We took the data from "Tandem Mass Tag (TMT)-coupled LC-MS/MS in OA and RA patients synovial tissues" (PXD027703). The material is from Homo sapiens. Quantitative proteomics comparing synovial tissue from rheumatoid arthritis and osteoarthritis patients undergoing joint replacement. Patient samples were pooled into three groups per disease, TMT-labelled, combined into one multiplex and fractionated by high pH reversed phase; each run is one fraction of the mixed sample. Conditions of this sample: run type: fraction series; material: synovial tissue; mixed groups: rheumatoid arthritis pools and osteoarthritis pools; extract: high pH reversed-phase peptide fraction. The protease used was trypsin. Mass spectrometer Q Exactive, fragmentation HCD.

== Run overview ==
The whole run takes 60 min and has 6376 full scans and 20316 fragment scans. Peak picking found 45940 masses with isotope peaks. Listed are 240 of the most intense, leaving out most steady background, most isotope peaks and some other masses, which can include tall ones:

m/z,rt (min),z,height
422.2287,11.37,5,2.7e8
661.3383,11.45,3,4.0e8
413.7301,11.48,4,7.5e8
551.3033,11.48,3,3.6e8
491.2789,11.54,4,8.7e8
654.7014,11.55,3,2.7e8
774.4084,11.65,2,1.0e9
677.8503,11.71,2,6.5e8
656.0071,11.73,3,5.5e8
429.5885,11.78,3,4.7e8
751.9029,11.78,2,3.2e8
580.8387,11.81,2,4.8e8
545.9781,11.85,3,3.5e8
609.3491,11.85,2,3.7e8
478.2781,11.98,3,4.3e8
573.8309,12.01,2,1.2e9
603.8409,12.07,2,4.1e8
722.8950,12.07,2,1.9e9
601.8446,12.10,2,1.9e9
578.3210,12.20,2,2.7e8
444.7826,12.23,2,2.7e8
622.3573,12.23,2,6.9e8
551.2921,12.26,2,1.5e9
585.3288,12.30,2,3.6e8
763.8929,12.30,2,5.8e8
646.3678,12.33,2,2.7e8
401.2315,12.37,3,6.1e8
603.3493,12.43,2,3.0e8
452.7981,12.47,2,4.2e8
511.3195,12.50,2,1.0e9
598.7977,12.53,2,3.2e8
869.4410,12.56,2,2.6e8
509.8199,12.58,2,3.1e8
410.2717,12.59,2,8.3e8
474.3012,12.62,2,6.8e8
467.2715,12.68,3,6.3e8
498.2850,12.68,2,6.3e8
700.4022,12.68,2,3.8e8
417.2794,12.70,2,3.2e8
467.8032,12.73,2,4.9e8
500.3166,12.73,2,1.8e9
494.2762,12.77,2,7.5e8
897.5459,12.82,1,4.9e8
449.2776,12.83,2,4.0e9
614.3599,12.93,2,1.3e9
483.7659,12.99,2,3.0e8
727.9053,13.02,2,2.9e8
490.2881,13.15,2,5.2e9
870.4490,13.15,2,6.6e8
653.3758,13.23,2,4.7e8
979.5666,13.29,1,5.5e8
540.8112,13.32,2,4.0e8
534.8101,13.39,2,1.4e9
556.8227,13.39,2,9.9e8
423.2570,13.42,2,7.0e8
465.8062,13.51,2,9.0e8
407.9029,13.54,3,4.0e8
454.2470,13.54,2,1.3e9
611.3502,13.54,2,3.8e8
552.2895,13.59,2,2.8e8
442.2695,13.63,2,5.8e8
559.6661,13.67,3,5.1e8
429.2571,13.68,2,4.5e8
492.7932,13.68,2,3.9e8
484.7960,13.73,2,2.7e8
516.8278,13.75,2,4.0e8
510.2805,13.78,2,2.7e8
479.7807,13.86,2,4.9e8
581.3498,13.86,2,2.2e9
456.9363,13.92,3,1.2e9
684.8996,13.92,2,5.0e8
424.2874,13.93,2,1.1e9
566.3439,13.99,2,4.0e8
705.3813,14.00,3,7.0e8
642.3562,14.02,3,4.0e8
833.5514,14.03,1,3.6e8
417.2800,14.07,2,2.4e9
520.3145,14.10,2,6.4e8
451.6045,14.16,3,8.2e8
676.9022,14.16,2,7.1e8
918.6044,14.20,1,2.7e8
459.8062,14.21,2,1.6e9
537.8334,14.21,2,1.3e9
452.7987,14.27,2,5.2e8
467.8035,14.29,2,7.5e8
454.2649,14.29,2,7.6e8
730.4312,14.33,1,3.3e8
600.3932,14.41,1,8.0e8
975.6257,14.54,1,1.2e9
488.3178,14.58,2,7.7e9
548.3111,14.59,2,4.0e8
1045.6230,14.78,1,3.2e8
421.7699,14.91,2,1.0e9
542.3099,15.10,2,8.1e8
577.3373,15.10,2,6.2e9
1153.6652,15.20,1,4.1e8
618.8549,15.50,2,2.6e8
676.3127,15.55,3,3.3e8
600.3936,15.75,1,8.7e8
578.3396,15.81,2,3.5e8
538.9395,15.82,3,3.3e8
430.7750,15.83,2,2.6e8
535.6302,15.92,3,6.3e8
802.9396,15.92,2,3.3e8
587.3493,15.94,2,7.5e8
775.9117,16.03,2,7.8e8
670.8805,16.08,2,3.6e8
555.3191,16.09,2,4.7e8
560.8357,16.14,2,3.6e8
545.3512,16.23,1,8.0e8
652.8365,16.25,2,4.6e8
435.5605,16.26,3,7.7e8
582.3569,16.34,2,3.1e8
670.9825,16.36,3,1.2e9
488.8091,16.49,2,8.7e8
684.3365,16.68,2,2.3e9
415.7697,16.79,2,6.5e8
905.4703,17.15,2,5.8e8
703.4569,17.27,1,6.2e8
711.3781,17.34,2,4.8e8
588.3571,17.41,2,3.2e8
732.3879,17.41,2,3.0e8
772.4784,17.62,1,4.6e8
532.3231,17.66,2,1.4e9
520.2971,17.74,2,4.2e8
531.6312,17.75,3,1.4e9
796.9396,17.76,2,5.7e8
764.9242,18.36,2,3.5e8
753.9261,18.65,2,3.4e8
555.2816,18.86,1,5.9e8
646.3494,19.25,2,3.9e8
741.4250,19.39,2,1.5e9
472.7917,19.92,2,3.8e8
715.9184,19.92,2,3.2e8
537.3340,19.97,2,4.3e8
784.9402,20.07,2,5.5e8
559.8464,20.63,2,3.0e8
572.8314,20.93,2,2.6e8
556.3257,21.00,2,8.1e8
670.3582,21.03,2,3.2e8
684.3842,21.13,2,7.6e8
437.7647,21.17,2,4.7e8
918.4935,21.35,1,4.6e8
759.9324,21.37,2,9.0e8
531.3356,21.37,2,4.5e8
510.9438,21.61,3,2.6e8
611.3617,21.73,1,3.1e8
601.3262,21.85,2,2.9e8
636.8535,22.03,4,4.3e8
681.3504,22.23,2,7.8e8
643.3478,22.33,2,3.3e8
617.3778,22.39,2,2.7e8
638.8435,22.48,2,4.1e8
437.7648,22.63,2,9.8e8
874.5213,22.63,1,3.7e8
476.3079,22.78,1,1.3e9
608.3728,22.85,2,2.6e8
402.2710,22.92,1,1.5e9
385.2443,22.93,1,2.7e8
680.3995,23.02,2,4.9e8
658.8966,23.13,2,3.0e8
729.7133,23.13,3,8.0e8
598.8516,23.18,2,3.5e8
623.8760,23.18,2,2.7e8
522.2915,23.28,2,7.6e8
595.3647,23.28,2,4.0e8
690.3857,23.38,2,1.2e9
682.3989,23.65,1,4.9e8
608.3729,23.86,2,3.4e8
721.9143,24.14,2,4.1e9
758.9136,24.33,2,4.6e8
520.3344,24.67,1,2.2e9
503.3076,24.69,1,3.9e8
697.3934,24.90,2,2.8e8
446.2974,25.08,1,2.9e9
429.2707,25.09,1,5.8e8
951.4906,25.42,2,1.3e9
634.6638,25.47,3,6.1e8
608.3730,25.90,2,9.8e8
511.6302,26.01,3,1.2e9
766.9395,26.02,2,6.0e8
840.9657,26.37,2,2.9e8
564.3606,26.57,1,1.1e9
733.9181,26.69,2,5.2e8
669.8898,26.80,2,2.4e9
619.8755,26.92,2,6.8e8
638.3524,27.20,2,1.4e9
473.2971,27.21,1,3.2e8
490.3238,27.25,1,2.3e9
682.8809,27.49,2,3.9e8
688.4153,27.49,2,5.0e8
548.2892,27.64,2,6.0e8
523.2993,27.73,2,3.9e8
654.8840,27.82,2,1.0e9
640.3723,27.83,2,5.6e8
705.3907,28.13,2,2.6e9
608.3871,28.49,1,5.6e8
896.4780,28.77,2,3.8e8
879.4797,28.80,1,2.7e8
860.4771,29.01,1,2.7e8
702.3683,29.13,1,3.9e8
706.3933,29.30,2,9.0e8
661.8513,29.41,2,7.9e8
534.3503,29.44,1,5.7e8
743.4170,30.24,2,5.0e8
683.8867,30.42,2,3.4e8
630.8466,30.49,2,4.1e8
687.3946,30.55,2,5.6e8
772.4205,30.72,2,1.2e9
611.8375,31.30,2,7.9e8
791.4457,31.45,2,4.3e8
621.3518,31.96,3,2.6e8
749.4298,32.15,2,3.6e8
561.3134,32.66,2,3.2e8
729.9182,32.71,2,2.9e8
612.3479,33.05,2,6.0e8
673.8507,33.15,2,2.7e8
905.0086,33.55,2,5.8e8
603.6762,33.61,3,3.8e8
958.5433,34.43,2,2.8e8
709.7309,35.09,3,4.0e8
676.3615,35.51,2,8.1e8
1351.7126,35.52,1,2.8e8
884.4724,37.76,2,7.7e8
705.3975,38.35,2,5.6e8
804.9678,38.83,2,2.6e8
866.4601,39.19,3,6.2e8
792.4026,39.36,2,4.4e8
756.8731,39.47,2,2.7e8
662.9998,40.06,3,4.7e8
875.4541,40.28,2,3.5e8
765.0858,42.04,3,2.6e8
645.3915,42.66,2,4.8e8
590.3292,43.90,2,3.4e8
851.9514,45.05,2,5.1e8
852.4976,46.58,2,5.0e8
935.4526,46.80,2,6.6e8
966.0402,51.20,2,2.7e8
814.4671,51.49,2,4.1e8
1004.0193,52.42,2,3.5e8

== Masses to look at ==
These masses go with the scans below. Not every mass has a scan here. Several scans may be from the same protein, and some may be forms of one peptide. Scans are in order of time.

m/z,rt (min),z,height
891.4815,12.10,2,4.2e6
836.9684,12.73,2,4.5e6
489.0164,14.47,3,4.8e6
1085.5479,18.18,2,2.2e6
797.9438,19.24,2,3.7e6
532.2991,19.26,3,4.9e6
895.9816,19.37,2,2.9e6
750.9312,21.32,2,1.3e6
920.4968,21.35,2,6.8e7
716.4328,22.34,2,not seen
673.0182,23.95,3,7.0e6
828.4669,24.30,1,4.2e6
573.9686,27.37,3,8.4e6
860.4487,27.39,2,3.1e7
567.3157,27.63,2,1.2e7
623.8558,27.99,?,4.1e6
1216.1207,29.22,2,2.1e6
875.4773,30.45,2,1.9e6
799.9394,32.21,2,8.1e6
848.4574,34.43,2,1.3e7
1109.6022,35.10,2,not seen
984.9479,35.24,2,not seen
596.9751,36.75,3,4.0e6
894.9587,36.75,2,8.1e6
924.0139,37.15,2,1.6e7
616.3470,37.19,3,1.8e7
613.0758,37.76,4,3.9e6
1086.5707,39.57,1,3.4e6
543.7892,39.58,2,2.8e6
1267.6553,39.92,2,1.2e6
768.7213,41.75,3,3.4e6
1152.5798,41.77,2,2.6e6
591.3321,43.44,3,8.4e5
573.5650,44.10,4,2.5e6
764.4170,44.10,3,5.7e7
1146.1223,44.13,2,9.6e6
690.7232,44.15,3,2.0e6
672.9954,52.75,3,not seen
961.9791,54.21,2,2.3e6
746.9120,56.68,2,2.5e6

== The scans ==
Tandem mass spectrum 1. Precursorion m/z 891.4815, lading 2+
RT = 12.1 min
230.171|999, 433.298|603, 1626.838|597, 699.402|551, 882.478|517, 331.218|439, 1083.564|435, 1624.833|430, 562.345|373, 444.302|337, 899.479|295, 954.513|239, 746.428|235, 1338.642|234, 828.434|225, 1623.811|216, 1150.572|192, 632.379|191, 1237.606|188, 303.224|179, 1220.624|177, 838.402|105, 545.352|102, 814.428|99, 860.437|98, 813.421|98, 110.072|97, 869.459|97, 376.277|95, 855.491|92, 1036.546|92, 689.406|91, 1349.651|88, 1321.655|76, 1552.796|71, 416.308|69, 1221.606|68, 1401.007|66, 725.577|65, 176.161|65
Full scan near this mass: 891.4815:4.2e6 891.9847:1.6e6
Ion assignments: 376.277 -> y1; 433.298 -> y2; 562.345 -> y3; 699.402 -> y4; 828.434 -> y5; 899.479 -> y6; 1036.546 -> y7; 1150.572 -> y9; 1237.606 -> y10; 1338.642 -> y11; 331.218 -> b1; 444.302 -> b2; 545.352 -> b3; 632.379 -> b4; 689.406 -> b5; 746.428 -> b6; 954.513 -> b8; 1083.564 -> b9; 1220.624 -> b10; 1349.651 -> b11; 1321.655 -> y11-NH3; 303.224 -> a1; 416.308 -> a2; 882.478 -> p-H2O(2+); 110.072 -> immonium H; 230.171 -> cleaved tag
Assignment: [+229.1629]-TLTSGGHAEHEGK[+229.1629]
Conf.: 0.99
Source protein: Cysteine-rich protein 1 (CRIP1, P50238)

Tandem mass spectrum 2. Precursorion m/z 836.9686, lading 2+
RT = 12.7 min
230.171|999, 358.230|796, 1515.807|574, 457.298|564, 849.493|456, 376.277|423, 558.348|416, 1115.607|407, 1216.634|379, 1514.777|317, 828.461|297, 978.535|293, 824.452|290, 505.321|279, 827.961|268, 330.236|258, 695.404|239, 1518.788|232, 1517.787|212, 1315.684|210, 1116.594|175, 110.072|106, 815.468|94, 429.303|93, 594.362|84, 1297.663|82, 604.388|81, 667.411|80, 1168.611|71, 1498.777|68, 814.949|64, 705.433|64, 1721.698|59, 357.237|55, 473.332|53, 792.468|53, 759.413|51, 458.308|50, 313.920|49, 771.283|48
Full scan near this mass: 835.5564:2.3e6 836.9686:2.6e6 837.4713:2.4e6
Ion assignments: 376.277 -> y1; 505.321 -> y2; 604.388 -> y3; 705.433 -> y4; 792.468 -> y5; 849.493 -> y6; 978.535 -> y7; 1115.607 -> y8; 1216.634 -> y9; 358.230 -> b1; 457.298 -> b2; 558.348 -> b3; 695.404 -> b4; 824.452 -> b5; 1168.611 -> b9; 1297.663 -> b10; 330.236 -> a1; 429.303 -> a2; 667.411 -> a4; 827.961 -> p-H2O(2+); 828.461 -> p-NH3(2+); 110.072 -> immonium H; 230.171 -> cleaved tag
Assignment: [+229.1629]-QVTHEGSTVEK[+229.1629]
Conf.: 0.99
Source protein: Immunoglobulin lambda-1 light chain (P0DOX8) (or a close relative)

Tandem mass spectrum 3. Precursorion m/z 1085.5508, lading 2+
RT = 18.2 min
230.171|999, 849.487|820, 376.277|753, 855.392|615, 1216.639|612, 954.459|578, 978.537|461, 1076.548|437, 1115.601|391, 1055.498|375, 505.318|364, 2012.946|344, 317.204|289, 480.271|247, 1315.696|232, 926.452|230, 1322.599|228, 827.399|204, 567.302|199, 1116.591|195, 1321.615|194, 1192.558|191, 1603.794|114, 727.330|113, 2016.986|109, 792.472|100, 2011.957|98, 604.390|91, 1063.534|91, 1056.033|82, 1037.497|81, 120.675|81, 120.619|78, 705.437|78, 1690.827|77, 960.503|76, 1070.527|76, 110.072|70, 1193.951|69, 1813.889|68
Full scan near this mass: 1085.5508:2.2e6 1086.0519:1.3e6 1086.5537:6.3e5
Against scan 2, the neutral mass is about 497.16 Da heavier. Shared peaks include scan 2's y2, y3, y4, y5, y6, y7, y8 and y9. Moved by the same mass: scan 2's b1 to 855.392 (b5 here), b2 to 954.459 (b6 here), b3 to 1055.498 (b7 here), b4 to 1192.558 (b8 here), b5 to 1321.615 (b9 here).
Ion assignments: 376.277 -> y1; 505.318 -> y2; 604.390 -> y3; 705.437 -> y4; 792.472 -> y5; 849.487 -> y6; 978.537 -> y7; 1115.601 -> y8; 1216.639 -> y9; 1315.696 -> y10; 1603.794 -> y12; 1690.827 -> y13; 317.204 -> b1; 480.271 -> b2; 567.302 -> b3; 727.330 -> b4; 855.392 -> b5; 954.459 -> b6; 1055.498 -> b7; 1192.558 -> b8; 1321.615 -> b9; 960.503 -> y7-H2O; 1037.497 -> b7-H2O; 827.399 -> a5; 1076.548 -> p-H2O(2+); 110.072 -> immonium H; 230.171 -> cleaved tag
Assignment: [+229.1629]-SYSC[+57.0215]QVTHEGSTVEK[+229.1629]
Conf.: 0.99
Source protein: Immunoglobulin lambda-1 light chain (P0DOX8) (or a close relative)

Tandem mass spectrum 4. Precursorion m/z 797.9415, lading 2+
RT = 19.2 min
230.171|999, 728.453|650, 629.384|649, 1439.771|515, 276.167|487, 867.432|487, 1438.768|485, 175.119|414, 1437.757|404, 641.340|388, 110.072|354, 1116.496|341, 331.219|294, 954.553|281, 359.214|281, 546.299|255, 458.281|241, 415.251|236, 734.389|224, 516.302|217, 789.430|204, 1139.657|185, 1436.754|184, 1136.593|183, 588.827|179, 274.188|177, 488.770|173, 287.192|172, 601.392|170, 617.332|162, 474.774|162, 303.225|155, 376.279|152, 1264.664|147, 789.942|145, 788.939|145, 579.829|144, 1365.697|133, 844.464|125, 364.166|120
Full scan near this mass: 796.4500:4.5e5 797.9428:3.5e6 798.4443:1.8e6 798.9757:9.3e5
Ion assignments: 175.119 -> y1; 276.167 -> y2; 641.340 -> y5; 867.432 -> y7; 1136.593 -> y10; 1264.664 -> y11; 331.219 -> b1; 516.302 -> b3; 629.384 -> b4; 728.453 -> b5; 954.553 -> b7; 546.299 -> b8(2+); 303.225 -> a1; 601.392 -> a4; 788.939 -> p-H2O(2+); 789.430 -> p-NH3(2+); 364.166 -> int PEH; 110.072 -> immonium H; 230.171 -> cleaved tag
Assignment: [+229.1629]-TQGLVPEHVETR
Conf.: 0.99
Source protein: Myoferlin (MYOF, Q9NZM1) (or a close relative)

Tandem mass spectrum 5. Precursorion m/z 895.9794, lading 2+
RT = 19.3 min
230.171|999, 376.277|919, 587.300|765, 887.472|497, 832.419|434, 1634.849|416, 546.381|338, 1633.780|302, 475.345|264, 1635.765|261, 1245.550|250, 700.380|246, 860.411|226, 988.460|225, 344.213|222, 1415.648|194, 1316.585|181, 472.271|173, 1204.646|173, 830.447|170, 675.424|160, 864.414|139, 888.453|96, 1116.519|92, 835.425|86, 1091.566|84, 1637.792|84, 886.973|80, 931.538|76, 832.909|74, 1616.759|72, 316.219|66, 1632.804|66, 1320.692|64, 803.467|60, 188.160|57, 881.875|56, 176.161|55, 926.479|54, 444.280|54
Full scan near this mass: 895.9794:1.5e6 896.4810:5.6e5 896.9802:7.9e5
Ion assignments: 376.277 -> y1; 475.345 -> y2; 546.381 -> y3; 675.424 -> y4; 803.467 -> y5; 931.538 -> y6; 1091.566 -> y7; 1204.646 -> y8; 344.213 -> b1; 472.271 -> b2; 587.300 -> b3; 700.380 -> b4; 860.411 -> b5; 988.460 -> b6; 1116.519 -> b7; 1245.550 -> b8; 1316.585 -> b9; 316.219 -> a1; 444.280 -> a2; 832.419 -> a5; 886.973 -> p-H2O(2+); 887.472 -> p-NH3(2+); 230.171 -> cleaved tag
Assignment: [+229.1629]-NQDLC[+57.0215]QQEAVK[+229.1629]
Conf.: 0.99
Source protein: Protein disulfide-isomerase A5 (PDIA5, Q14554)

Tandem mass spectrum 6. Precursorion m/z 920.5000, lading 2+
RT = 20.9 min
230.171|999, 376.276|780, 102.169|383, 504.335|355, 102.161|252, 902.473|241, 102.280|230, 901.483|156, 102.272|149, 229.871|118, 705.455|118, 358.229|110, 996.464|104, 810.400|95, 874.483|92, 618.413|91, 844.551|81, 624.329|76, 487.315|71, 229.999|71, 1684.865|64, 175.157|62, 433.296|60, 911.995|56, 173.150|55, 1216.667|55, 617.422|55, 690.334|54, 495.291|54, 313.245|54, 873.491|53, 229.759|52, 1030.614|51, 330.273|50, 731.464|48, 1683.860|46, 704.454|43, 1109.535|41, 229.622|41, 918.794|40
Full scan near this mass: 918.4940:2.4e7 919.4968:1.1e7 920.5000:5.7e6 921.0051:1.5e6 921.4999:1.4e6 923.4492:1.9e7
Ion assignments: 376.276 -> y1; 433.296 -> y2; 504.335 -> y3; 731.464 -> y5; 844.551 -> y6; 1030.614 -> y8; 1216.667 -> y10; 358.229 -> b1; 495.291 -> b2; 624.329 -> b3; 810.400 -> b5; 996.464 -> b7; 1109.535 -> b8; 487.315 -> y3-NH3; 911.995 -> p-NH3(2+); 230.171 -> cleaved tag
Assignment: [+229.1629]-QHEADADLINAGK[+229.1629]
Conf.: 0.98
Source protein: Succinyl-CoA:3-ketoacid coenzyme A transferase 1, mitochondrial (OXCT1, P55809)

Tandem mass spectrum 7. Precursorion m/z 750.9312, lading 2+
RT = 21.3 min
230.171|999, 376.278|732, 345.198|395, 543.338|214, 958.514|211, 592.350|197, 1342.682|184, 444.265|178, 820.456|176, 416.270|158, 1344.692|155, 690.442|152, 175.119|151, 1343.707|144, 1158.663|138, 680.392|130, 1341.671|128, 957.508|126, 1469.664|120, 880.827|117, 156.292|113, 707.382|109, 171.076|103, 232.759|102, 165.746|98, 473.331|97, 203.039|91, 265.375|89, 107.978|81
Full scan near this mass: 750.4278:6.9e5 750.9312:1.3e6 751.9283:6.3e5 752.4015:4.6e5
Ion assignments: 376.278 -> y1; 592.350 -> y3; 707.382 -> y4; 820.456 -> y5; 957.508 -> y6; 345.198 -> b1; 444.265 -> b2; 543.338 -> b3; 680.392 -> b4; 416.270 -> a2; 230.171 -> cleaved tag; 958.514 -> y6 13C
Assignment: [+229.1629]-DVVHLDSEK[+229.1629] with an M+1 precursor
Conf.: 0.99
Source protein: Protein disulfide-isomerase A5 (PDIA5, Q14554)

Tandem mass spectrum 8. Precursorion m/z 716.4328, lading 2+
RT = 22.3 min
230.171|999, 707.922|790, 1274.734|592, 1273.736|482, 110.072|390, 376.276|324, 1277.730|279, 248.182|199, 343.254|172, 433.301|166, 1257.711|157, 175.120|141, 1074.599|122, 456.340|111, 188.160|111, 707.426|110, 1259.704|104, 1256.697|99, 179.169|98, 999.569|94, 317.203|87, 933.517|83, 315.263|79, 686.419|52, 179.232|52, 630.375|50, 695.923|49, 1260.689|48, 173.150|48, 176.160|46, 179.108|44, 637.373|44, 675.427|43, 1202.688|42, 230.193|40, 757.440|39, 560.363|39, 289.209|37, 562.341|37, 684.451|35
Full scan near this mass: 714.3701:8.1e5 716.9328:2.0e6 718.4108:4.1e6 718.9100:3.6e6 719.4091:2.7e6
Ion assignments: 376.276 -> y1; 433.301 -> y2; 562.341 -> y3; 675.427 -> y4; 933.517 -> y6; 343.254 -> b1; 757.440 -> b4; 999.569 -> b6; 315.263 -> a1; 707.426 -> p-H2O(2+); 707.922 -> p-NH3(2+); 230.171 -> cleaved tag
Assignment: [+229.1629]-LREEIEGK[+229.1629]
Conf.: 0.99
Source protein: Periostin (POSTN, Q15063)

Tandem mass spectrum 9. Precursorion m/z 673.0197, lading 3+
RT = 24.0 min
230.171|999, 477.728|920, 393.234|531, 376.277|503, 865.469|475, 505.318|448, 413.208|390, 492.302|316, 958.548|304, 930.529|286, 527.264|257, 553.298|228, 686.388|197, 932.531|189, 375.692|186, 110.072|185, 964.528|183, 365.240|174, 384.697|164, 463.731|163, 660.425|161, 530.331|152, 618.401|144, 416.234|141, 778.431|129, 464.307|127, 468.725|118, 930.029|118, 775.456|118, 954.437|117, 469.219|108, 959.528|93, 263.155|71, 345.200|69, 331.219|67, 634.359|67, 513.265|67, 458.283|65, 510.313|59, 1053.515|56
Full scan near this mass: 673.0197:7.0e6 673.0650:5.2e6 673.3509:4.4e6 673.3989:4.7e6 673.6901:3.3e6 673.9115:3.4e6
Ion assignments: 376.277 -> y1; 505.318 -> y2; 618.401 -> y3; 778.431 -> y4; 865.469 -> y5; 964.528 -> y6; 345.200 -> b1; 416.234 -> b2; 553.298 -> b3; 384.697 -> b5(2+); 413.208 -> b6(2+); 954.437 -> b7; 477.728 -> b7(2+); 1053.515 -> b8; 527.264 -> b8(2+); 375.692 -> b5-H2O(2+); 468.725 -> b7-H2O(2+); 469.219 -> b7-NH3(2+); 110.072 -> immonium H; 230.171 -> cleaved tag
Assignment: [+229.1629]-DAHSQGEVVSC[+57.0215]LEK[+229.1629]
Conf.: 0.99
Source protein: Golgi apparatus protein 1 (GLG1, Q92896)

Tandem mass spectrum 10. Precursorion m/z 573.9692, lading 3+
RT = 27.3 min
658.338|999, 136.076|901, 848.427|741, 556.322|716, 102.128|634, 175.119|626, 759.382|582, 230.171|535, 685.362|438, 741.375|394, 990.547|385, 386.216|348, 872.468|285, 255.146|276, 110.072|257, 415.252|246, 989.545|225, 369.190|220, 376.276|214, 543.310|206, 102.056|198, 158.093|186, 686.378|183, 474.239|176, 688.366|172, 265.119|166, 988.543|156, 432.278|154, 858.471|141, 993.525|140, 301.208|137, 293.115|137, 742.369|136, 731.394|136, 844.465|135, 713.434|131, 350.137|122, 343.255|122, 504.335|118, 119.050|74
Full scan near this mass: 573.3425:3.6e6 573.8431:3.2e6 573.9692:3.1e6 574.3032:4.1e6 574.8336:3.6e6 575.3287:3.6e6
Ion assignments: 175.119 -> y1; 386.216 -> y4; 556.322 -> y6; 685.362 -> y7; 848.427 -> y8; 301.208 -> b1; 415.252 -> b2; 543.310 -> b3; 658.338 -> b4; 759.382 -> b5; 872.468 -> b6; 158.093 -> y1-NH3; 255.146 -> y2-NH3; 369.190 -> y4-NH3; 741.375 -> b5-H2O; 731.394 -> a5; 265.119 -> int YE-CO; 293.115 -> int YE; 350.137 -> int YEG; 102.056 -> immonium E; 136.076 -> immonium Y; 230.171 -> cleaved tag
Assignment: [+229.1629]-ANQDTIYEGIGGPR
Conf.: 0.99
Source protein: Collagen alpha-1(V) chain (COL5A1, P20908)

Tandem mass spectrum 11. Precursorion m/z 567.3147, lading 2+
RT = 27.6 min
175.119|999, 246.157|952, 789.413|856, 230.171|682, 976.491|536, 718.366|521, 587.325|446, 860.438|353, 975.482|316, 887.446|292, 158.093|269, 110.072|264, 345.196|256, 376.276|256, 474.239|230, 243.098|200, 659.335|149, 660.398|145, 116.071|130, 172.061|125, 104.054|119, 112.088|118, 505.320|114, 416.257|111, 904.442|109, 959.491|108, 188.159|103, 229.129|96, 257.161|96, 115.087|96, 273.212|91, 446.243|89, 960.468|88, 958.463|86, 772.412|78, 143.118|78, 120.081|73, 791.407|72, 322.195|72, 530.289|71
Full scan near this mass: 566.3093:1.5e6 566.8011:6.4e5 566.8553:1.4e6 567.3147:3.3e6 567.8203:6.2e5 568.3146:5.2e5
Ion assignments: 175.119 -> y1; 416.257 -> y4; 660.398 -> y6; 345.196 -> b1; 474.239 -> b2; 587.325 -> b3; 718.366 -> b4; 789.413 -> b5; 860.438 -> b6; 959.491 -> b7; 158.093 -> y1-NH3; 257.161 -> y2-NH3; 772.412 -> y7-NH3; 446.243 -> a2; 104.054 -> immonium M; 112.088 -> immonium R-NH3; 230.171 -> cleaved tag
Assignment: [+229.1629]-DELMAAVR
Conf.: 0.99
Source protein: 26S proteasome non-ATPase regulatory subunit 6 (PSMD6, Q15008)

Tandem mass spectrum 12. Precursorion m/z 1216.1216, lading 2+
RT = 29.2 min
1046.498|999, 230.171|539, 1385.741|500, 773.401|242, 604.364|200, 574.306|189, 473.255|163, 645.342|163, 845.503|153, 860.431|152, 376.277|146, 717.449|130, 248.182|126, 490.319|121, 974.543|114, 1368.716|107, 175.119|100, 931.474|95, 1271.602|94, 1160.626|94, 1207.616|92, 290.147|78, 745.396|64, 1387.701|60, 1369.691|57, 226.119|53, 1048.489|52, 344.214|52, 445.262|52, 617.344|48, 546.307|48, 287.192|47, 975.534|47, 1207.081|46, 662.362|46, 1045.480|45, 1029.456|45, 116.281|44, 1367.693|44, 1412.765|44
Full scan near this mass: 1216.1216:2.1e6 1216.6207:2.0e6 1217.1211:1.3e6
Ion assignments: 376.277 -> y1; 490.319 -> y2; 604.364 -> y3; 717.449 -> y4; 845.503 -> y5; 974.543 -> y6; 1160.626 -> y7; 1385.741 -> y9; 287.192 -> b1; 344.214 -> b2; 473.255 -> b3; 574.306 -> b4; 645.342 -> b5; 773.401 -> b6; 860.431 -> b7; 931.474 -> b8; 1046.498 -> b9; 1271.602 -> b11; 1368.716 -> y9-NH3; 445.262 -> a3; 546.307 -> a4; 617.344 -> a5; 1207.616 -> p-NH3(2+); 226.119 -> int PQ; 230.171 -> cleaved tag
Assignment: [+229.1629]-GGETAQSADPQWEQLNNK[+229.1629]
Conf.: 0.99
Source protein: Heparin cofactor 2 (SERPIND1, P05546)

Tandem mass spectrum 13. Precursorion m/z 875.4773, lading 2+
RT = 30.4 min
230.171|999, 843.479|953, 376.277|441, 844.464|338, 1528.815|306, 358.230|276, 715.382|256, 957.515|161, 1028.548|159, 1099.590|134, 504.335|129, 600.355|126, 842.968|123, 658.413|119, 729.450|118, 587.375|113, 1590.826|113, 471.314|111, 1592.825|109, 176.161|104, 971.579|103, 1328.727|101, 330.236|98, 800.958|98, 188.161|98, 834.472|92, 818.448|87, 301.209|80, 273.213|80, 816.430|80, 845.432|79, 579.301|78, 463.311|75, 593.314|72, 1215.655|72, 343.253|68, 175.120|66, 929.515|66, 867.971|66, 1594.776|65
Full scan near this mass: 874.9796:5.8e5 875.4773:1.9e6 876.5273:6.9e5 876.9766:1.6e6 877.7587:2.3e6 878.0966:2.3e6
Ion assignments: 376.277 -> y1; 504.335 -> y2; 358.230 -> b1; 471.314 -> b2; 600.355 -> b3; 715.382 -> b4; 957.515 -> b6; 1028.548 -> b7; 1099.590 -> b8; 587.375 -> y3-CH4SO; 658.413 -> y4-CH4SO; 729.450 -> y5-CH4SO; 971.579 -> y7-CH4SO; 1328.727 -> y10-CH4SO; 330.236 -> a1; 929.515 -> a6; 843.479 -> p-CH4SO(2+); 230.171 -> cleaved tag
Assignment: [+229.1629]-QLEDELAAM[+15.9949]QK[+229.1629]
Conf.: 0.99
Source protein: Tropomyosin alpha-3 chain (TPM3, P06753)

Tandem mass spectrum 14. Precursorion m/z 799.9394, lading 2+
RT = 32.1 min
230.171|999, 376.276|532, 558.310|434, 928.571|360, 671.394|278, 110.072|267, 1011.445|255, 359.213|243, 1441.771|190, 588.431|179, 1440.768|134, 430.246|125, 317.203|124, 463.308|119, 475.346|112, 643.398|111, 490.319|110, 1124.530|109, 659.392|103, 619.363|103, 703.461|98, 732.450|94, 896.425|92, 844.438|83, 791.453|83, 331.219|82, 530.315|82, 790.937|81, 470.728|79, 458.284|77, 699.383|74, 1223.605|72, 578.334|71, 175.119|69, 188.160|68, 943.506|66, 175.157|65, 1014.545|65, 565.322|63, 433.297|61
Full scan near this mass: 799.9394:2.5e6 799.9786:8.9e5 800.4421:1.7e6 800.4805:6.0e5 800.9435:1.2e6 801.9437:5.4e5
Ion assignments: 376.276 -> y1; 475.346 -> y2; 588.431 -> y3; 703.461 -> y4; 317.203 -> b1; 565.322 -> b3; 896.425 -> b6; 1011.445 -> b7; 1124.530 -> b8; 1223.605 -> b9; 790.937 -> p-H2O(2+); 230.171 -> cleaved tag
Assignment: [+229.1629]-SFTSEDDLVK[+229.1629]
Conf.: 0.99
Source protein: AP-3 complex subunit beta-1 (AP3B1, O00203)
Further peaks fit a co-eluting peptide: [+229.1629]-EAQLPVIENK[+229.1629], charge 2, m/z 799.98; its peaks: 490.319 -> y2; 558.310 -> b3; 619.363 -> y3; 671.394 -> b4; 732.450 -> y4; 928.571 -> y6

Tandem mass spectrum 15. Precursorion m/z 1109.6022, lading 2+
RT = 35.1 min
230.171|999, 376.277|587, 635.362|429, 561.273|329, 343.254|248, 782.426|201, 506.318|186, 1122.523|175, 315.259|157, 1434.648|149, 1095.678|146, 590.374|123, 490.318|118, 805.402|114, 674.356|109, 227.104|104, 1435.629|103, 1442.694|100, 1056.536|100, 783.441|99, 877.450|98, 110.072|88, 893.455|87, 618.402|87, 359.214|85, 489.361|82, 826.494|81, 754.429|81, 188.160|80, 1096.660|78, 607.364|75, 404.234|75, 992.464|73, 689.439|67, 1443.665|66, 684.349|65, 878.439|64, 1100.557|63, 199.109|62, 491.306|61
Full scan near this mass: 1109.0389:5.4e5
Ion assignments: 376.277 -> y1; 491.306 -> y2; 590.374 -> y3; 689.439 -> y4; 826.494 -> y5; 1095.678 -> y8; 359.214 -> b1; 561.273 -> b3; 674.356 -> b4; 805.402 -> b5; 1122.523 -> b8; 110.072 -> immonium H; 230.171 -> cleaved tag
Assignment: [+229.1629]-ESDIMTTN[+0.9840]GVIHVVDK[+229.1629] with an M+1 precursor
Conf.: 0.90
Source protein: Periostin (POSTN, Q15063)

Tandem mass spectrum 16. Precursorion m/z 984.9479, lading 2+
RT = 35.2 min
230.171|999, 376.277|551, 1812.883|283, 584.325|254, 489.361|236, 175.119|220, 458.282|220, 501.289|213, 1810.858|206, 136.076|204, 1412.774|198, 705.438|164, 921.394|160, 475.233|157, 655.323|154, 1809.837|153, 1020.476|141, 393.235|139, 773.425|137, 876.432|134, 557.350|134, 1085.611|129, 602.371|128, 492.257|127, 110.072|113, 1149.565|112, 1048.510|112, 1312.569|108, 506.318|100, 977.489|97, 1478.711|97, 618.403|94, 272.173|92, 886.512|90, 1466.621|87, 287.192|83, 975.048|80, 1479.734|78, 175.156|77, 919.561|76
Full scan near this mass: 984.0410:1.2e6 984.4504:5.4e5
Ion assignments: 175.119 -> y1; 492.257 -> y4; 655.323 -> y5; 1466.621 -> y11; 287.192 -> b1; 501.289 -> b3; 921.394 -> b6; 1020.476 -> b7; 1312.569 -> b9; 475.233 -> y4-NH3; 136.076 -> immonium Y; 230.171 -> cleaved tag
Assignment: [+229.1629]-GVDC[+57.0215]MEVYEYPGYR with an M+2 precursor
Conf.: 0.99
Source protein: Thrombospondin-3 (THBS3, P49746)

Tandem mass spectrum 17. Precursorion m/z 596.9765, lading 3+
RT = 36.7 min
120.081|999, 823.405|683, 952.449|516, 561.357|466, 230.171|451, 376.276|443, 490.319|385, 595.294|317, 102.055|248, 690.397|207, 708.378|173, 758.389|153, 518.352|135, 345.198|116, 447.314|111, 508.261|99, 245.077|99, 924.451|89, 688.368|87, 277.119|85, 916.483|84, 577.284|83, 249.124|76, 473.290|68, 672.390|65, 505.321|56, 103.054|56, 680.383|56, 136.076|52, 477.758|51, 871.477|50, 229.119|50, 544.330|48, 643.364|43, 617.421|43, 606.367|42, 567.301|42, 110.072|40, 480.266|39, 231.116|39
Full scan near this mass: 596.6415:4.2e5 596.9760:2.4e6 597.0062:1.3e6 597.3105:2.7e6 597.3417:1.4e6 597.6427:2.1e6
Ion assignments: 376.276 -> y1; 490.319 -> y2; 561.357 -> y3; 690.397 -> y4; 345.198 -> b1; 508.261 -> b2; 595.294 -> b3; 708.378 -> b4; 823.405 -> b5; 952.449 -> b6; 473.290 -> y2-NH3; 544.330 -> y3-NH3; 672.390 -> y4-H2O; 577.284 -> b3-H2O; 480.266 -> a2; 567.301 -> a3; 680.383 -> a4; 924.451 -> a6; 229.119 -> int LD; 245.077 -> int DE; 249.124 -> int EF-CO; 277.119 -> int EF; 102.055 -> immonium E; 120.081 -> immonium F; 136.076 -> immonium Y; 230.171 -> cleaved tag
Assignment: [+229.1629]-DYSLDEFEANK[+229.1629]
Conf.: 0.99
Source protein: Myoferlin (MYOF, Q9NZM1)

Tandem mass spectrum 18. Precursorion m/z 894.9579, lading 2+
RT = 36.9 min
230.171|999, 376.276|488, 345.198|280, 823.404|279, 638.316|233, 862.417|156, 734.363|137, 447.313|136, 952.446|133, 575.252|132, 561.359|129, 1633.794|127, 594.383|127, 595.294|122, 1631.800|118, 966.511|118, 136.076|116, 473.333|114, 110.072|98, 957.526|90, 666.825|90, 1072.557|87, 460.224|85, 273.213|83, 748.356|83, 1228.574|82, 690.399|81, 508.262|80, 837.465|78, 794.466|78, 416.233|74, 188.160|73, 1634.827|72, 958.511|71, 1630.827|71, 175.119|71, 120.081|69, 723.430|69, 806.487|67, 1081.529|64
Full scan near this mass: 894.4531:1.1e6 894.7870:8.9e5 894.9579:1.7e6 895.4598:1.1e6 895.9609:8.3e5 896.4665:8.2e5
The same neutral mass as scan 17, in a different charge state and at about the same time. The peaks in common include scan 17's b1, b2, b3, b5, b6, y1, y3 and y4.
Ion assignments: 376.276 -> y1; 561.359 -> y3; 690.399 -> y4; 837.465 -> y5; 966.511 -> y6; 1081.529 -> y7; 345.198 -> b1; 508.262 -> b2; 595.294 -> b3; 823.404 -> b5; 952.446 -> b6; 120.081 -> immonium F; 136.076 -> immonium Y; 230.171 -> cleaved tag
Assignment: [+229.1629]-DYSLDEFEANK[+229.1629]
Conf.: 0.98
Source protein: Myoferlin (MYOF, Q9NZM1)

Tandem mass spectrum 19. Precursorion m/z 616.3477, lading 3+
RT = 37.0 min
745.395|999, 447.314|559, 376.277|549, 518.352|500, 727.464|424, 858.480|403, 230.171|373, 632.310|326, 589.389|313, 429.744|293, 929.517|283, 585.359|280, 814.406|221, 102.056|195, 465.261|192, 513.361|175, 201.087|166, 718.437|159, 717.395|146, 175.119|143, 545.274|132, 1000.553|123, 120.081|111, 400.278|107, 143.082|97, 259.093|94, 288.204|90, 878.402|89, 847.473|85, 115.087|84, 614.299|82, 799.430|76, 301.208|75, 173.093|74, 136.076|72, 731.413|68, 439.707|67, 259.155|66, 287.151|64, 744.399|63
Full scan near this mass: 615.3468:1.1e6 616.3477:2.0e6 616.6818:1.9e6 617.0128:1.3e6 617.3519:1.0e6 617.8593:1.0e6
Ion assignments: 376.277 -> y1; 447.314 -> y2; 518.352 -> y3; 589.389 -> y4; 718.437 -> y5; 847.473 -> y6; 301.208 -> b1; 545.274 -> b3; 632.310 -> b4; 745.395 -> b5; 858.480 -> b6; 929.517 -> b7; 1000.553 -> b8; 614.299 -> b4-H2O; 717.395 -> a5; 115.087 -> int AA-CO; 143.082 -> int AA; 173.093 -> int AE-CO; 201.087 -> int AE; 259.093 -> int EE; 102.056 -> immonium E; 230.171 -> cleaved tag
Assignment: [+229.1629]-AEDSLLAAEEAAAK[+229.1629]
Conf.: 0.99
Source protein: Isoform 6 of Tropomyosin alpha-1 chain (TPM1, P09493-6)

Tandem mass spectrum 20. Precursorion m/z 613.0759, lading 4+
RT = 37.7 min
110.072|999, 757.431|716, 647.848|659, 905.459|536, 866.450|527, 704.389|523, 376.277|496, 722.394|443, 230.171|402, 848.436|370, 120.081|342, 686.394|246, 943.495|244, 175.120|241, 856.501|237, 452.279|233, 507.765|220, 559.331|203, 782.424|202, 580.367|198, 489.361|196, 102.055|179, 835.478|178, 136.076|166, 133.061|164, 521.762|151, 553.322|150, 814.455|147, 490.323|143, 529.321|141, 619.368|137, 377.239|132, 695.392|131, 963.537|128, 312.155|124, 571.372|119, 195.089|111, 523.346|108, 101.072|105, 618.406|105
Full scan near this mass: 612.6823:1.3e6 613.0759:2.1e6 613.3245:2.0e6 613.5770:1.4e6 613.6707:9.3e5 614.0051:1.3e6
Ion assignments: 175.120 -> y1; 452.279 -> y5(2+); 647.848 -> y8(2+); 704.389 -> y9(2+); 377.239 -> b1; 490.323 -> b2; 619.368 -> b3; 848.436 -> b6; 905.459 -> b7; 521.762 -> b8(2+); 195.089 -> int GH; 102.055 -> immonium E; 110.072 -> immonium H; 120.081 -> immonium F; 230.171 -> cleaved tag
Assignment: [+229.1629]-FIEGGDGHLFEDEEIK[+229.1629]R
Conf.: 0.99
Source protein: Periostin (POSTN, Q15063)

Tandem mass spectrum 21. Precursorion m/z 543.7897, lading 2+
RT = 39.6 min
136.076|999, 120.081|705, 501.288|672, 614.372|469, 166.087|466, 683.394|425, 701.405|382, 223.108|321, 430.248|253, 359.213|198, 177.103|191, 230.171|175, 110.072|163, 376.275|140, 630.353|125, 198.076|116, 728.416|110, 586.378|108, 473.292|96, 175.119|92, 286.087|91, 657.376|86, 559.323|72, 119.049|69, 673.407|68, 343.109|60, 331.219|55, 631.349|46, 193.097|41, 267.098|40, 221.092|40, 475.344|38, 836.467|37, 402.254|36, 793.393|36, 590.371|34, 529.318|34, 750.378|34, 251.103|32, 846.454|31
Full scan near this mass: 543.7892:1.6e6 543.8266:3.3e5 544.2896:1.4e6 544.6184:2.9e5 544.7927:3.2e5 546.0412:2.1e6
Ion assignments: 166.087 -> y1; 223.108 -> y2; 359.213 -> b1; 430.248 -> b2; 501.288 -> b3; 614.372 -> b4; 701.405 -> b5; 683.394 -> b5-H2O; 846.454 -> b6-H2O; 331.219 -> a1; 402.254 -> a2; 473.292 -> a3; 586.378 -> a4; 673.407 -> a5; 193.097 -> int YG-CO; 221.092 -> int YG; 251.103 -> int SY; 120.081 -> immonium F; 136.076 -> immonium Y; 230.171 -> cleaved tag
Assignment: [+229.1629]-EAALSYGF
Conf.: 0.99
Source protein: Phospholipase A2, membrane associated (PLA2G2A, P14555)

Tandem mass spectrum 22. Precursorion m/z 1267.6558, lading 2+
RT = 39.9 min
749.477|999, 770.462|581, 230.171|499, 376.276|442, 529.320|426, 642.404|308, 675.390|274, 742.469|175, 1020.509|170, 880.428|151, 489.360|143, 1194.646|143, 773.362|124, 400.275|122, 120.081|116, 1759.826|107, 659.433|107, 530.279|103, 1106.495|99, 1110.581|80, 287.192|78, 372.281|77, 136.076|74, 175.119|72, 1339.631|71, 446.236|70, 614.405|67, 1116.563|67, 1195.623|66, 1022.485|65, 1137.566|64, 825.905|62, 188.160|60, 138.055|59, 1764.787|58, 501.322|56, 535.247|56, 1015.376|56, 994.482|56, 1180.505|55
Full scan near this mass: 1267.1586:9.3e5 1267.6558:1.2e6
Ion assignments: 376.276 -> y1; 489.360 -> y2; 749.477 -> y4; 1194.646 -> y8; 287.192 -> b1; 400.275 -> b2; 529.320 -> b3; 642.404 -> b4; 770.462 -> b5; 994.482 -> y15-NH3(2+); 372.281 -> a2; 501.322 -> a3; 614.405 -> a4; 742.469 -> a5; 136.076 -> immonium Y; 230.171 -> cleaved tag
Assignment: [+229.1629]-GLELQPQDNN[+0.9840]GLC[+57.0215]DPYIK[+229.1629] with an M+1 precursor
Conf.: 0.80
Source protein: Myoferlin (MYOF, Q9NZM1), if the peptide is right

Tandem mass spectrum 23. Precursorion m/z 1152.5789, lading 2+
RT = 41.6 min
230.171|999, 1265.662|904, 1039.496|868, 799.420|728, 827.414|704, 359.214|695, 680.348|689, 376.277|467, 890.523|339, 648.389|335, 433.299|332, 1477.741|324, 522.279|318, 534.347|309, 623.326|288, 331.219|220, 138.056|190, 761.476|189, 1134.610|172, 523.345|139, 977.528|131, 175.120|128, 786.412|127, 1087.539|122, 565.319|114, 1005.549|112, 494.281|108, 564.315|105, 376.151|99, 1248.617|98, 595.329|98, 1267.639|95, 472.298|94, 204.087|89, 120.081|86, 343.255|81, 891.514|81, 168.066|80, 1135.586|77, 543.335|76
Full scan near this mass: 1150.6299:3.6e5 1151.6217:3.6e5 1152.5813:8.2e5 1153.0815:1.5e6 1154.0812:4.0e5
Ion assignments: 376.277 -> y1; 433.299 -> y2; 534.347 -> y3; 648.389 -> y4; 761.476 -> y5; 890.523 -> y6; 1005.549 -> y7; 1265.662 -> y9; 1477.741 -> y11; 359.214 -> b1; 522.279 -> b2; 623.326 -> b3; 680.348 -> b4; 827.414 -> b5; 1039.496 -> b7; 331.219 -> a1; 494.281 -> a2; 595.329 -> a3; 799.420 -> a5; 376.151 -> int DPY; 120.081 -> immonium F; 230.171 -> cleaved tag
Assignment: [+229.1629]-EYTGFPDPYDELNTGK[+229.1629]
Conf.: 0.99
Source protein: Myoferlin (MYOF, Q9NZM1)

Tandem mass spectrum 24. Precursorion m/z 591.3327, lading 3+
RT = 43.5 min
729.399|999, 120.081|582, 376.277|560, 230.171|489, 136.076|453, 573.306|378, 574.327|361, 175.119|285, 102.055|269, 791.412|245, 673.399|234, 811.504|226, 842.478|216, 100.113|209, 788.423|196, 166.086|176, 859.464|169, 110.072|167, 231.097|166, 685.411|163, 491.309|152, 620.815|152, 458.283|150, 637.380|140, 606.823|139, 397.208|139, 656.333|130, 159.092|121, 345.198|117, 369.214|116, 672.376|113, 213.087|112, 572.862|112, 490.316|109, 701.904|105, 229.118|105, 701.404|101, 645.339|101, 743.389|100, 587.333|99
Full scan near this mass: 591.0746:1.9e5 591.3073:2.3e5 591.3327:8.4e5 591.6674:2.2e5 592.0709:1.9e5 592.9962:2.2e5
Ion assignments: 175.119 -> y1; 574.327 -> y5; 673.399 -> y6; 788.423 -> y7; 859.464 -> y8; 458.283 -> b2; 573.306 -> b3; 672.376 -> b4; 729.399 -> b5; 842.478 -> b6; 701.404 -> a5; 102.055 -> immonium E; 230.171 -> cleaved tag
Assignment: [+229.1629]-EVDVGLAADVGTLQR
Conf.: 0.99
Source protein: Delta(3,5)-Delta(2,4)-dienoyl-CoA isomerase, mitochondrial (ECH1, Q13011)

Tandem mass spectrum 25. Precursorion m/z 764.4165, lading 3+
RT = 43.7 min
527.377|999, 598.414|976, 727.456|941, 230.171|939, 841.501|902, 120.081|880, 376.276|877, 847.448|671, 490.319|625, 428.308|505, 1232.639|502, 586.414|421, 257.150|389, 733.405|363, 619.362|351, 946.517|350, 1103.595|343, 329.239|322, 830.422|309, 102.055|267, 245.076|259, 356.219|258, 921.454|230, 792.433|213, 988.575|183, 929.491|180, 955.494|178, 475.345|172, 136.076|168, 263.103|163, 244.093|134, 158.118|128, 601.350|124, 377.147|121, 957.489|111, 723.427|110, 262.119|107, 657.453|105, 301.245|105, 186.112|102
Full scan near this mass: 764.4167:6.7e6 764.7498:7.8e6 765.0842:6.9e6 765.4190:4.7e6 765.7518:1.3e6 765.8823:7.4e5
Ion assignments: 376.276 -> y1; 490.319 -> y2; 619.362 -> y3; 733.405 -> y4; 847.448 -> y5; 946.517 -> y6; 329.239 -> b1; 428.308 -> b2; 527.377 -> b3; 598.414 -> b4; 727.456 -> b5; 841.501 -> b6; 988.575 -> b7; 1103.595 -> b8; 1232.639 -> b9; 601.350 -> y3-H2O; 830.422 -> y5-NH3; 929.491 -> y6-NH3; 301.245 -> a1; 244.093 -> int EN; 245.076 -> int DE; 262.119 -> int NF; 263.103 -> int FD; 377.147 -> int NFD; 102.055 -> immonium E; 120.081 -> immonium F; 230.171 -> cleaved tag
Assignment: [+229.1629]-VVVAENFDEIVNNENK[+229.1629]
Conf.: 0.99
Source protein: Protein disulfide-isomerase A3 (PDIA3, P30101)

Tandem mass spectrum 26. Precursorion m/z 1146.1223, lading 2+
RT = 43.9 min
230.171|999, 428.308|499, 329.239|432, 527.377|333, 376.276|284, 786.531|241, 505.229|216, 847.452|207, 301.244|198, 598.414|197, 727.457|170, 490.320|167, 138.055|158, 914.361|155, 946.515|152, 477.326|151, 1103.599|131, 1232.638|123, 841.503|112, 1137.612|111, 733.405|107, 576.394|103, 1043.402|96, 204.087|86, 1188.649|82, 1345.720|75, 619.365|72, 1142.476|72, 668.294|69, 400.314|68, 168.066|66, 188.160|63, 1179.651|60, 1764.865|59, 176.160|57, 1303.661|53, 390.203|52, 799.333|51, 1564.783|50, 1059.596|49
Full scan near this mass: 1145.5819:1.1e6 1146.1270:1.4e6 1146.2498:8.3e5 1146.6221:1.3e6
The same neutral mass as scan 25, in a different charge state and at about the same time. Recurring here: that scan's b8, b9, y1, y2, y3, y4, y5 and y6.
Ion assignments: 376.276 -> y1; 490.320 -> y2; 619.365 -> y3; 733.405 -> y4; 847.452 -> y5; 946.515 -> y6; 1059.596 -> y7; 1188.649 -> y8; 1303.661 -> y9; 1564.783 -> y11; 1764.865 -> y13; 329.239 -> b1; 428.308 -> b2; 527.377 -> b3; 598.414 -> b4; 727.457 -> b5; 841.503 -> b6; 1103.599 -> b8; 1232.638 -> b9; 1345.720 -> b10; 301.244 -> a1; 400.314 -> a2; 1137.612 -> p-NH3(2+); 505.229 -> int FDEI; 230.171 -> cleaved tag
Assignment: [+229.1629]-VVVAENFDEIVNNENK[+229.1629]
Conf.: 0.99
Source protein: Protein disulfide-isomerase A3 (PDIA3, P30101)

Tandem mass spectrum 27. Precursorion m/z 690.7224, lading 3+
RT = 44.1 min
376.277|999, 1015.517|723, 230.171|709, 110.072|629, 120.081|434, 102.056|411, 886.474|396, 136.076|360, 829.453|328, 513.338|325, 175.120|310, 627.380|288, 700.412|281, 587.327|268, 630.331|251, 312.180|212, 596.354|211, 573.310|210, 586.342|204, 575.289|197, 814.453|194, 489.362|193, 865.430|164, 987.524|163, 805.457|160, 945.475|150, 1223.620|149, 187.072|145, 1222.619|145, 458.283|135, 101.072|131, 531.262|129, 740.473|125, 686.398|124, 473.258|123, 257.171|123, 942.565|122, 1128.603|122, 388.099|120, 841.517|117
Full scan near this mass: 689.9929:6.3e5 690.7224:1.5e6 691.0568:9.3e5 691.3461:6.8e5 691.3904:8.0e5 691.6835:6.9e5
Ion assignments: 376.277 -> y1; 513.338 -> y2; 257.171 -> y2(2+); 627.380 -> y3; 740.473 -> y4; 841.517 -> y5; 942.565 -> y6; 458.283 -> b2; 587.327 -> b3; 700.412 -> b4; 829.453 -> b5; 886.474 -> b6; 1015.517 -> b7; 1128.603 -> b8; 987.524 -> a7; 187.072 -> int EG; 102.056 -> immonium E; 110.072 -> immonium H; 230.171 -> cleaved tag
Assignment: [+229.1629]-VEELEGEITTLNHK[+229.1629]
Conf.: 0.99
Source protein: Bone marrow stromal antigen 2 (BST2, Q10589)

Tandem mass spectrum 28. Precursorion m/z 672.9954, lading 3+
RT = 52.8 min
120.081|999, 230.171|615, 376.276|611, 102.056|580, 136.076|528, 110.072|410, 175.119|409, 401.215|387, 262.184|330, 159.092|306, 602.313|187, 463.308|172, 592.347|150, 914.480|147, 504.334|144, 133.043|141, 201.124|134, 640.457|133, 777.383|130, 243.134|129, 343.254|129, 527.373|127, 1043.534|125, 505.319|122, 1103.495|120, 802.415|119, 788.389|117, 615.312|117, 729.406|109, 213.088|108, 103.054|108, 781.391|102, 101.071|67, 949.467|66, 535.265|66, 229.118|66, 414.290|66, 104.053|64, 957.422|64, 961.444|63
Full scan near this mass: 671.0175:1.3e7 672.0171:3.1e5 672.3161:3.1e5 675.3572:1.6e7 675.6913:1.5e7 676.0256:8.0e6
Ion assignments: 175.119 -> y1; 401.215 -> y3; 615.312 -> y5; 914.480 -> y7; 1043.534 -> y8; 602.313 -> b3; 788.389 -> b4; 1103.495 -> b7; 102.056 -> immonium E; 159.092 -> immonium W; 230.171 -> cleaved tag
Assignment: [+229.1629]-GWEWEGEWIVDPER
Conf.: 0.99
Source protein: Myoferlin (MYOF, Q9NZM1)

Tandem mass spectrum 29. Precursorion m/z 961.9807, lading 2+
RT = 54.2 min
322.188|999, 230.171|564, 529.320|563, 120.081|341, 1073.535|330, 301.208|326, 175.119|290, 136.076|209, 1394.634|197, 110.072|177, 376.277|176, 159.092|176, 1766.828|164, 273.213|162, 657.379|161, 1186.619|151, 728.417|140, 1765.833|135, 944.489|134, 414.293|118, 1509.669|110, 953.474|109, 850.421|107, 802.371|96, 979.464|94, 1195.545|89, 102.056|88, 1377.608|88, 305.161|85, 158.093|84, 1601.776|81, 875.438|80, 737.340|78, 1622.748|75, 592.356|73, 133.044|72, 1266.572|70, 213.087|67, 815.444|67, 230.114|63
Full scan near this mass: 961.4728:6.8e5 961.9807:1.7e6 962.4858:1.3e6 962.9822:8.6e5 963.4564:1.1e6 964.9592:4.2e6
Ion assignments: 175.119 -> y1; 322.188 -> y2; 737.340 -> y5; 850.421 -> y6; 979.464 -> y7; 1195.545 -> y9; 1266.572 -> y10; 1394.634 -> y11; 1509.669 -> y12; 1622.748 -> y13; 301.208 -> b1; 414.293 -> b2; 529.320 -> b3; 657.379 -> b4; 728.417 -> b5; 815.444 -> b6; 944.489 -> b7; 1073.535 -> b8; 1186.619 -> b9; 1601.776 -> b12; 158.093 -> y1-NH3; 305.161 -> y2-NH3; 1377.608 -> y11-NH3; 273.213 -> a1; 953.474 -> p-NH3(2+); 102.056 -> immonium E; 120.081 -> immonium F; 159.092 -> immonium W; 230.171 -> cleaved tag
Assignment: [+229.1629]-ALDQASEEIWNDFR
Conf.: 0.99
Source protein: Methionine aminopeptidase 2 (METAP2, P50579)

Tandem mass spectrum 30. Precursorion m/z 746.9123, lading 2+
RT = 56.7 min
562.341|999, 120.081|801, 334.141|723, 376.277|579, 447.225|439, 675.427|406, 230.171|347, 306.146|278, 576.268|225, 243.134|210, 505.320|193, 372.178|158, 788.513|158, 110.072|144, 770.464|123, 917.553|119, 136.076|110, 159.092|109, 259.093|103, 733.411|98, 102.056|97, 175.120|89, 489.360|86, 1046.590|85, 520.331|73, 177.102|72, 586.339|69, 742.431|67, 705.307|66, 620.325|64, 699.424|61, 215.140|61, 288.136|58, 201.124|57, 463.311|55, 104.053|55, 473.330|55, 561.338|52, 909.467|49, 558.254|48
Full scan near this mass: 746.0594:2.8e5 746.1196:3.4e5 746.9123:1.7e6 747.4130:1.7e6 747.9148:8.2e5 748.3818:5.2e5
Ion assignments: 376.277 -> y1; 505.320 -> y2; 562.341 -> y3; 675.427 -> y4; 788.513 -> y5; 917.553 -> y6; 1046.590 -> y7; 334.141 -> b3; 447.225 -> b4; 576.268 -> b5; 705.307 -> b6; 558.254 -> b5-H2O; 102.056 -> a1; 306.146 -> a3; 215.140 -> int LE-CO; 243.134 -> int LE; 259.093 -> int EE; 372.178 -> int LEE; 120.081 -> immonium F; 230.171 -> cleaved tag
Assignment: [+42.0106]-SGFLEELLGEK[+229.1629]
Conf.: 0.99
Source protein: Nucleoredoxin (NXN, Q6DKJ4)

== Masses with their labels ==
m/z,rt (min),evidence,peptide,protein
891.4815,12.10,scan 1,[+229.1629]-TLTSGGHAEHEGK[+229.1629],CRIP1
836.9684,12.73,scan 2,[+229.1629]-QVTHEGSTVEK[+229.1629],Immunoglobulin lambda-1 light chain (P0DOX8) (or a close relative)
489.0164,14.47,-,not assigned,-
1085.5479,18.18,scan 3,[+229.1629]-SYSC[+57.0215]QVTHEGSTVEK[+229.1629],Immunoglobulin lambda-1 light chain (P0DOX8) (or a close relative)
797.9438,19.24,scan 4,[+229.1629]-TQGLVPEHVETR,MYOF (or a close relative)
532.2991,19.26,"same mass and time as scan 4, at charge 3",[+229.1629]-TQGLVPEHVETR,MYOF (or a close relative)
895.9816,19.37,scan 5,[+229.1629]-NQDLC[+57.0215]QQEAVK[+229.1629],PDIA5
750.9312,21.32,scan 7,[+229.1629]-DVVHLDSEK[+229.1629] with an M+1 precursor,PDIA5
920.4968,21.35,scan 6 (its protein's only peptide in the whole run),[+229.1629]-QHEADADLINAGK[+229.1629],OXCT1 (rests on one peptide)
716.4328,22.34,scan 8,[+229.1629]-LREEIEGK[+229.1629],POSTN
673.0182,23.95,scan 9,[+229.1629]-DAHSQGEVVSC[+57.0215]LEK[+229.1629],GLG1
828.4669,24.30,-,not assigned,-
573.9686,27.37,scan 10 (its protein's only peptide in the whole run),[+229.1629]-ANQDTIYEGIGGPR,COL5A1 (rests on one peptide)
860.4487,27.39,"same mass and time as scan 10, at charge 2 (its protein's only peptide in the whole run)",[+229.1629]-ANQDTIYEGIGGPR,COL5A1 (rests on one peptide)
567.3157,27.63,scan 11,[+229.1629]-DELMAAVR,PSMD6
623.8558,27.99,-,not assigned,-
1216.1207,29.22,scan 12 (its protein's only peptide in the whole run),[+229.1629]-GGETAQSADPQWEQLNNK[+229.1629],SERPIND1 (rests on one peptide)
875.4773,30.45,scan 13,[+229.1629]-QLEDELAAM[+15.9949]QK[+229.1629],TPM3
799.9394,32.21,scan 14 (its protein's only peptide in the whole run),[+229.1629]-SFTSEDDLVK[+229.1629],AP3B1 (rests on one peptide)
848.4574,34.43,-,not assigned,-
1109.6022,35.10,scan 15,[+229.1629]-ESDIMTTN[+0.9840]GVIHVVDK[+229.1629] with an M+1 precursor,POSTN
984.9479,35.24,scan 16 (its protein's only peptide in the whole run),[+229.1629]-GVDC[+57.0215]MEVYEYPGYR with an M+2 precursor,THBS3 (rests on one peptide)
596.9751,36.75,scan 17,[+229.1629]-DYSLDEFEANK[+229.1629],MYOF
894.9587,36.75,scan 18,[+229.1629]-DYSLDEFEANK[+229.1629],MYOF
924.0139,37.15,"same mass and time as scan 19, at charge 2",[+229.1629]-AEDSLLAAEEAAAK[+229.1629],TPM1
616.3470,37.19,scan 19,[+229.1629]-AEDSLLAAEEAAAK[+229.1629],TPM1
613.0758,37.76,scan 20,[+229.1629]-FIEGGDGHLFEDEEIK[+229.1629]R,POSTN
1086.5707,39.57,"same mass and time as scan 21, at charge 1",[+229.1629]-EAALSYGF,PLA2G2A
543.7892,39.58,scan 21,[+229.1629]-EAALSYGF,PLA2G2A
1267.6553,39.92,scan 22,[+229.1629]-GLELQPQDNN[+0.9840]GLC[+57.0215]DPYIK[+229.1629] with an M+1 precursor (uncertain),"MYOF, if the peptide is right"
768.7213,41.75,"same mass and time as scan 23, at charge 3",[+229.1629]-EYTGFPDPYDELNTGK[+229.1629],MYOF
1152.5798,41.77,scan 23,[+229.1629]-EYTGFPDPYDELNTGK[+229.1629],MYOF
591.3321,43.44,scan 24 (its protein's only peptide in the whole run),[+229.1629]-EVDVGLAADVGTLQR,ECH1 (rests on one peptide)
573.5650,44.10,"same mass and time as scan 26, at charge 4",[+229.1629]-VVVAENFDEIVNNENK[+229.1629],PDIA3
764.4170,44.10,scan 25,[+229.1629]-VVVAENFDEIVNNENK[+229.1629],PDIA3
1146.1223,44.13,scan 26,[+229.1629]-VVVAENFDEIVNNENK[+229.1629],PDIA3
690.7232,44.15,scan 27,[+229.1629]-VEELEGEITTLNHK[+229.1629],BST2
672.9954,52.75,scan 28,[+229.1629]-GWEWEGEWIVDPER,MYOF
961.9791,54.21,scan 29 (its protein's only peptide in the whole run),[+229.1629]-ALDQASEEIWNDFR,METAP2 (rests on one peptide)
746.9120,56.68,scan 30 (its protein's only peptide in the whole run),[+42.0106]-SGFLEELLGEK[+229.1629],NXN (rests on one peptide)

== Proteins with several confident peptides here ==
- Scans 2 and 3: 2 peptides of Immunoglobulin lambda-1 light chain (P0DOX8). These scans cover residues 194-208 of its 216 residues. Each could also come from a close relative.
- Scans 4, 17, 18, 23 and 28: 4 peptides of Myoferlin (MYOF, Q9NZM1). These scans cover residues 512-527, 904-917, 1704-1714 and 1734-1745 of its 2061 residues. 1 of the peptides could also come from a close relative. Scan 22 may belong here too.
- Scans 5 and 7: 2 peptides of Protein disulfide-isomerase A5 (PDIA5, Q14554). These scans cover residues 152-160 and 461-471 of its 519 residues.
- Scans 8, 15 and 20: 3 peptides of Periostin (POSTN, Q15063). These scans cover residues 122-129, 611-626 and 790-806 of its 836 residues.